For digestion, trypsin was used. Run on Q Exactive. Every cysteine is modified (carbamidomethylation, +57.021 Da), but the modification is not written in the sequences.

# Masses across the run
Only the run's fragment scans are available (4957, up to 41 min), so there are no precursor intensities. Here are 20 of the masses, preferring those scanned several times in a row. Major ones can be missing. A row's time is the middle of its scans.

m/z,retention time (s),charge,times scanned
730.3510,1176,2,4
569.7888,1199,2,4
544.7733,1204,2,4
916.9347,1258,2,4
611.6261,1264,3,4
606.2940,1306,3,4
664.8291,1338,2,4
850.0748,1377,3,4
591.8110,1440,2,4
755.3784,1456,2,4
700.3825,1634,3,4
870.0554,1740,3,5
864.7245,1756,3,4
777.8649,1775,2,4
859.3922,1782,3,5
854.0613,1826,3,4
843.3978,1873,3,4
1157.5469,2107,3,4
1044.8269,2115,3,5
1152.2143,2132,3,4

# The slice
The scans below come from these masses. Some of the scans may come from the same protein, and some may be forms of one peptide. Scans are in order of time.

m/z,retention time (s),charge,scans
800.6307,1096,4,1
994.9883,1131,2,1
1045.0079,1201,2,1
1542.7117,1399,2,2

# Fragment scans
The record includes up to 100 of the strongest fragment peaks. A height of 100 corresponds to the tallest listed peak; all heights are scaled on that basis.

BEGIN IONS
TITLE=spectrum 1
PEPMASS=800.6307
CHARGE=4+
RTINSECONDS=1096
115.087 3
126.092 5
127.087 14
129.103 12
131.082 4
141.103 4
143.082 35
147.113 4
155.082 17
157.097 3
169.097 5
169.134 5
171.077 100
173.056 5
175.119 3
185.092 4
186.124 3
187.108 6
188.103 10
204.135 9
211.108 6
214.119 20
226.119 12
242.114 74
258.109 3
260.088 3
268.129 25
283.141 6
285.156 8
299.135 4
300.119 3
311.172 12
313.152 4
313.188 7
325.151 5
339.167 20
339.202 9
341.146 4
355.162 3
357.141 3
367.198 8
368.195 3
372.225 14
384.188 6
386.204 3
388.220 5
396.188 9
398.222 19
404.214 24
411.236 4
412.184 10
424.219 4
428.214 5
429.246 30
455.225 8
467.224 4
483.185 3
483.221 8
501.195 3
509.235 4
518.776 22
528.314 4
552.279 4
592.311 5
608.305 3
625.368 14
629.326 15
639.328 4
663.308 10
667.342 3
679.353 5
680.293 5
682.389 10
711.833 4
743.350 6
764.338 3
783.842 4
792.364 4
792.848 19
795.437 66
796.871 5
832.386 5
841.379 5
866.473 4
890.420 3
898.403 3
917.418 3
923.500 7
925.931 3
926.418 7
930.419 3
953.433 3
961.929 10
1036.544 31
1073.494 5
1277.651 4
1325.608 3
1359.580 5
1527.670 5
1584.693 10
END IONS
Sequence: DGSP(+15.99)GPKGDRGETGP(+15.99)SGPP(+15.99)GAP(+15.99)GAP(+15.99)GAP(+15.99)GPVGPAGK (prob. 35%); alternatively DGSP(+15.99)GP(+15.99)KGDRGETGPSGPP(+15.99)GAP(+15.99)GAP(+15.99)GAP(+15.99)GPVGPAGK (prob. 35%); alternatively DGSPGP(+15.99)KGDRGETGP(+15.99)SGPP(+15.99)GAP(+15.99)GAP(+15.99)GAP(+15.99)GPVGPAGK (prob. 5%)
Peak assignments, assuming the first:
242.11  internal SGP
795.44  y9
1036.54  y12
429.25  y5
268.13  internal P(+15.99)GP
518.78  y12(2+)
339.17  internal PP(+15.99)GA
398.22  y9(2+)
792.85  b17(2+)
625.37  y7
372.23  y4
311.17  internal GPVG
226.12  internal GPA
129.10  y1-H2O
682.39  y8
1584.69  b17
412.18  internal P(+15.99)GAP(+15.99)G
961.93  b21(2+)
204.14  y2
483.22  b10-H2O(2+)
367.20  internal P(+15.99)GPV
926.42  b20(2+)
923.50  y11
313.19  y7(2+)
283.14  internal GPAG
187.11  y2-NH3
325.15  internal GPP(+15.99)G
173.06  b2
1527.67  b16
841.38  b18(2+)
299.14  internal GAP(+15.99)G
866.47  y10
509.24  internal PP(+15.99)GAP(+15.99)G
424.22  internal P(+15.99)GPVG
528.31  y6
783.84  b17-H2O(2+)
147.11  y1
1277.65  y15
639.33  y15(2+)
313.15  internal AP(+15.99)GA
355.16  internal SP(+15.99)GP
186.12  y2-H2O
260.09  b3
764.34  b16(2+)
258.11  internal GSP(+15.99)

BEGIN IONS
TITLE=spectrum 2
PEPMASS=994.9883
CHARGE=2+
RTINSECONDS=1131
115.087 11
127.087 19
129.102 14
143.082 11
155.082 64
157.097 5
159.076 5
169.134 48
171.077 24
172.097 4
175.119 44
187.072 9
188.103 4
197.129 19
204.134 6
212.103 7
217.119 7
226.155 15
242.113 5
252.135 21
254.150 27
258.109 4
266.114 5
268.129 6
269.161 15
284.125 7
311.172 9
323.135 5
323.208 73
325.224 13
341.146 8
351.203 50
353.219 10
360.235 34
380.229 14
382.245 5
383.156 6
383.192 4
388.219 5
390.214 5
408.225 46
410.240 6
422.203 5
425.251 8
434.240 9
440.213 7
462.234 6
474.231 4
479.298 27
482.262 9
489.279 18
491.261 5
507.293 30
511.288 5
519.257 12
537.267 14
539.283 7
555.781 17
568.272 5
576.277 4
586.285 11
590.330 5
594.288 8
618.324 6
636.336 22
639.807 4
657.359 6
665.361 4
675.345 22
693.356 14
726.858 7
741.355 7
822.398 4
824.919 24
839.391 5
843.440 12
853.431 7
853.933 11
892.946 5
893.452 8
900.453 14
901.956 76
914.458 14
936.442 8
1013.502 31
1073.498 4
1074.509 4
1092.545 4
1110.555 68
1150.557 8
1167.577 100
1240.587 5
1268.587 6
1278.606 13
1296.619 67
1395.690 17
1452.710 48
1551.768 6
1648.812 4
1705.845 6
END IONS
Sequence: GEPGPTGIQ(+0.98)GPPGPAGEEGKR (prob. 95%)
Peak assignments:
901.96  y19(2+)
1296.62  b15-H2O
175.12  y1
360.24  y3
824.92  y17(2+)
675.35  y6
252.14  internal PGP
489.28  y4
900.45  y9
843.44  y8
853.93  y18(2+) M+1
187.07  b2
341.15  b4
893.45  y19-NH3(2+)
853.43  y18(2+)
284.13  b3
618.32  y5
1705.85  y18
1551.77  y16
266.11  b3-H2O
159.08  a2
892.95  y19-H2O(2+)
323.14  b4-H2O
258.11  internal AGE

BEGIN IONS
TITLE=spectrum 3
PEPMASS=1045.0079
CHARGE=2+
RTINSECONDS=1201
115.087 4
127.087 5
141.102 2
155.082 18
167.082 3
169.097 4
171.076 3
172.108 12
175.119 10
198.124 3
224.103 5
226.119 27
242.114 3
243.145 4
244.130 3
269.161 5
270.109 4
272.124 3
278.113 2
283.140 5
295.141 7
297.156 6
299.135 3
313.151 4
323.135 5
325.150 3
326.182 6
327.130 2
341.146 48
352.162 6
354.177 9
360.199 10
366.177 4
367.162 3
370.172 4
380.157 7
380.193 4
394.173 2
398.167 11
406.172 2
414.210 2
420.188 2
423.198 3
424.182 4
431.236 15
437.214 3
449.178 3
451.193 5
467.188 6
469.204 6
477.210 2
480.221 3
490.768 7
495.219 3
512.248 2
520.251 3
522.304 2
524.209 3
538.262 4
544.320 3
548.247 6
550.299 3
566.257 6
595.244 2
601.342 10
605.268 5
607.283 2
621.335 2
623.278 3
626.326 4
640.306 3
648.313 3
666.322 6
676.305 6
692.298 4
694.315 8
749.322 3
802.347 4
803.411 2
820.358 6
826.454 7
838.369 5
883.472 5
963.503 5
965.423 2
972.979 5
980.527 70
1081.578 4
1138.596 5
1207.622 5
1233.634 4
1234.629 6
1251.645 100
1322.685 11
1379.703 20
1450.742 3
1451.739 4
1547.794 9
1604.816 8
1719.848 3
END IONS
Sequence: GSPGADGPAGAPGTPGPQGISGQR (prob. 99%)
Peak assignments:
1251.65  y13
341.15  internal PGAD
226.12  internal PGA
1379.70  y15
398.17  internal PGADG
1322.69  y14
360.20  y3
175.12  y1
1547.79  y17
1604.82  y18
820.36  b11-H2O
1234.63  y13-NH3
297.16  internal PAGA
352.16  b5-H2O
467.19  b6-H2O
224.10  b3-H2O
838.37  b11
283.14  internal GPQ
972.98  y22(2+)
370.17  b5
1233.63  y13-H2O
380.19  internal PGPQ
313.15  internal SPGA
1451.74  y16 M+1
626.33  y13(2+)
270.11  internal DGP
692.30  b9-H2O
550.30  internal PGPQGI
1450.74  y16
524.21  b7-H2O
299.14  b4
1719.85  y19
495.22  internal PGADGP
437.21  internal PGPQG
749.32  b10-H2O
242.11  b3

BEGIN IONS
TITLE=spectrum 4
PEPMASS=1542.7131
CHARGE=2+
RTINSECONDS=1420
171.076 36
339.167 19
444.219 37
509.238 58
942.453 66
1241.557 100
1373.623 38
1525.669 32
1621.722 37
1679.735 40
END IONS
Sequence: GIP(+15.99)GPPGSP(+15.99)GPQGFQGPPGEP(+15.99)GEPGSSGPMGPR (prob. 15%); alternatively GIP(+15.99)GPP(+15.99)GSPGPQGFQGPPGEP(+15.99)GEPGSSGPMGPR (prob. 15%)
Peak assignments, assuming the first:
1241.56  y13
942.45  y10
509.24  internal P(+15.99)GPPGS
1621.72  y17
171.08  internal P(+15.99)G
339.17  internal PPGS

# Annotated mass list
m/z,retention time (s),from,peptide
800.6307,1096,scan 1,DGSP(+15.99)GPKGDRGETGP(+15.99)SGPP(+15.99)GAP(+15.99)GAP(+15.99)GAP(+15.99)GPVGPAGK (only a guess)
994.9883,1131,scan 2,GEPGPTGIQ(+0.98)GPPGPAGEEGKR
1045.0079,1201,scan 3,GSPGADGPAGAPGTPGPQGISGQR
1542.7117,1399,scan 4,GIP(+15.99)GPPGSP(+15.99)GPQGFQGPPGEP(+15.99)GEPGSSGPMGPR (only a guess)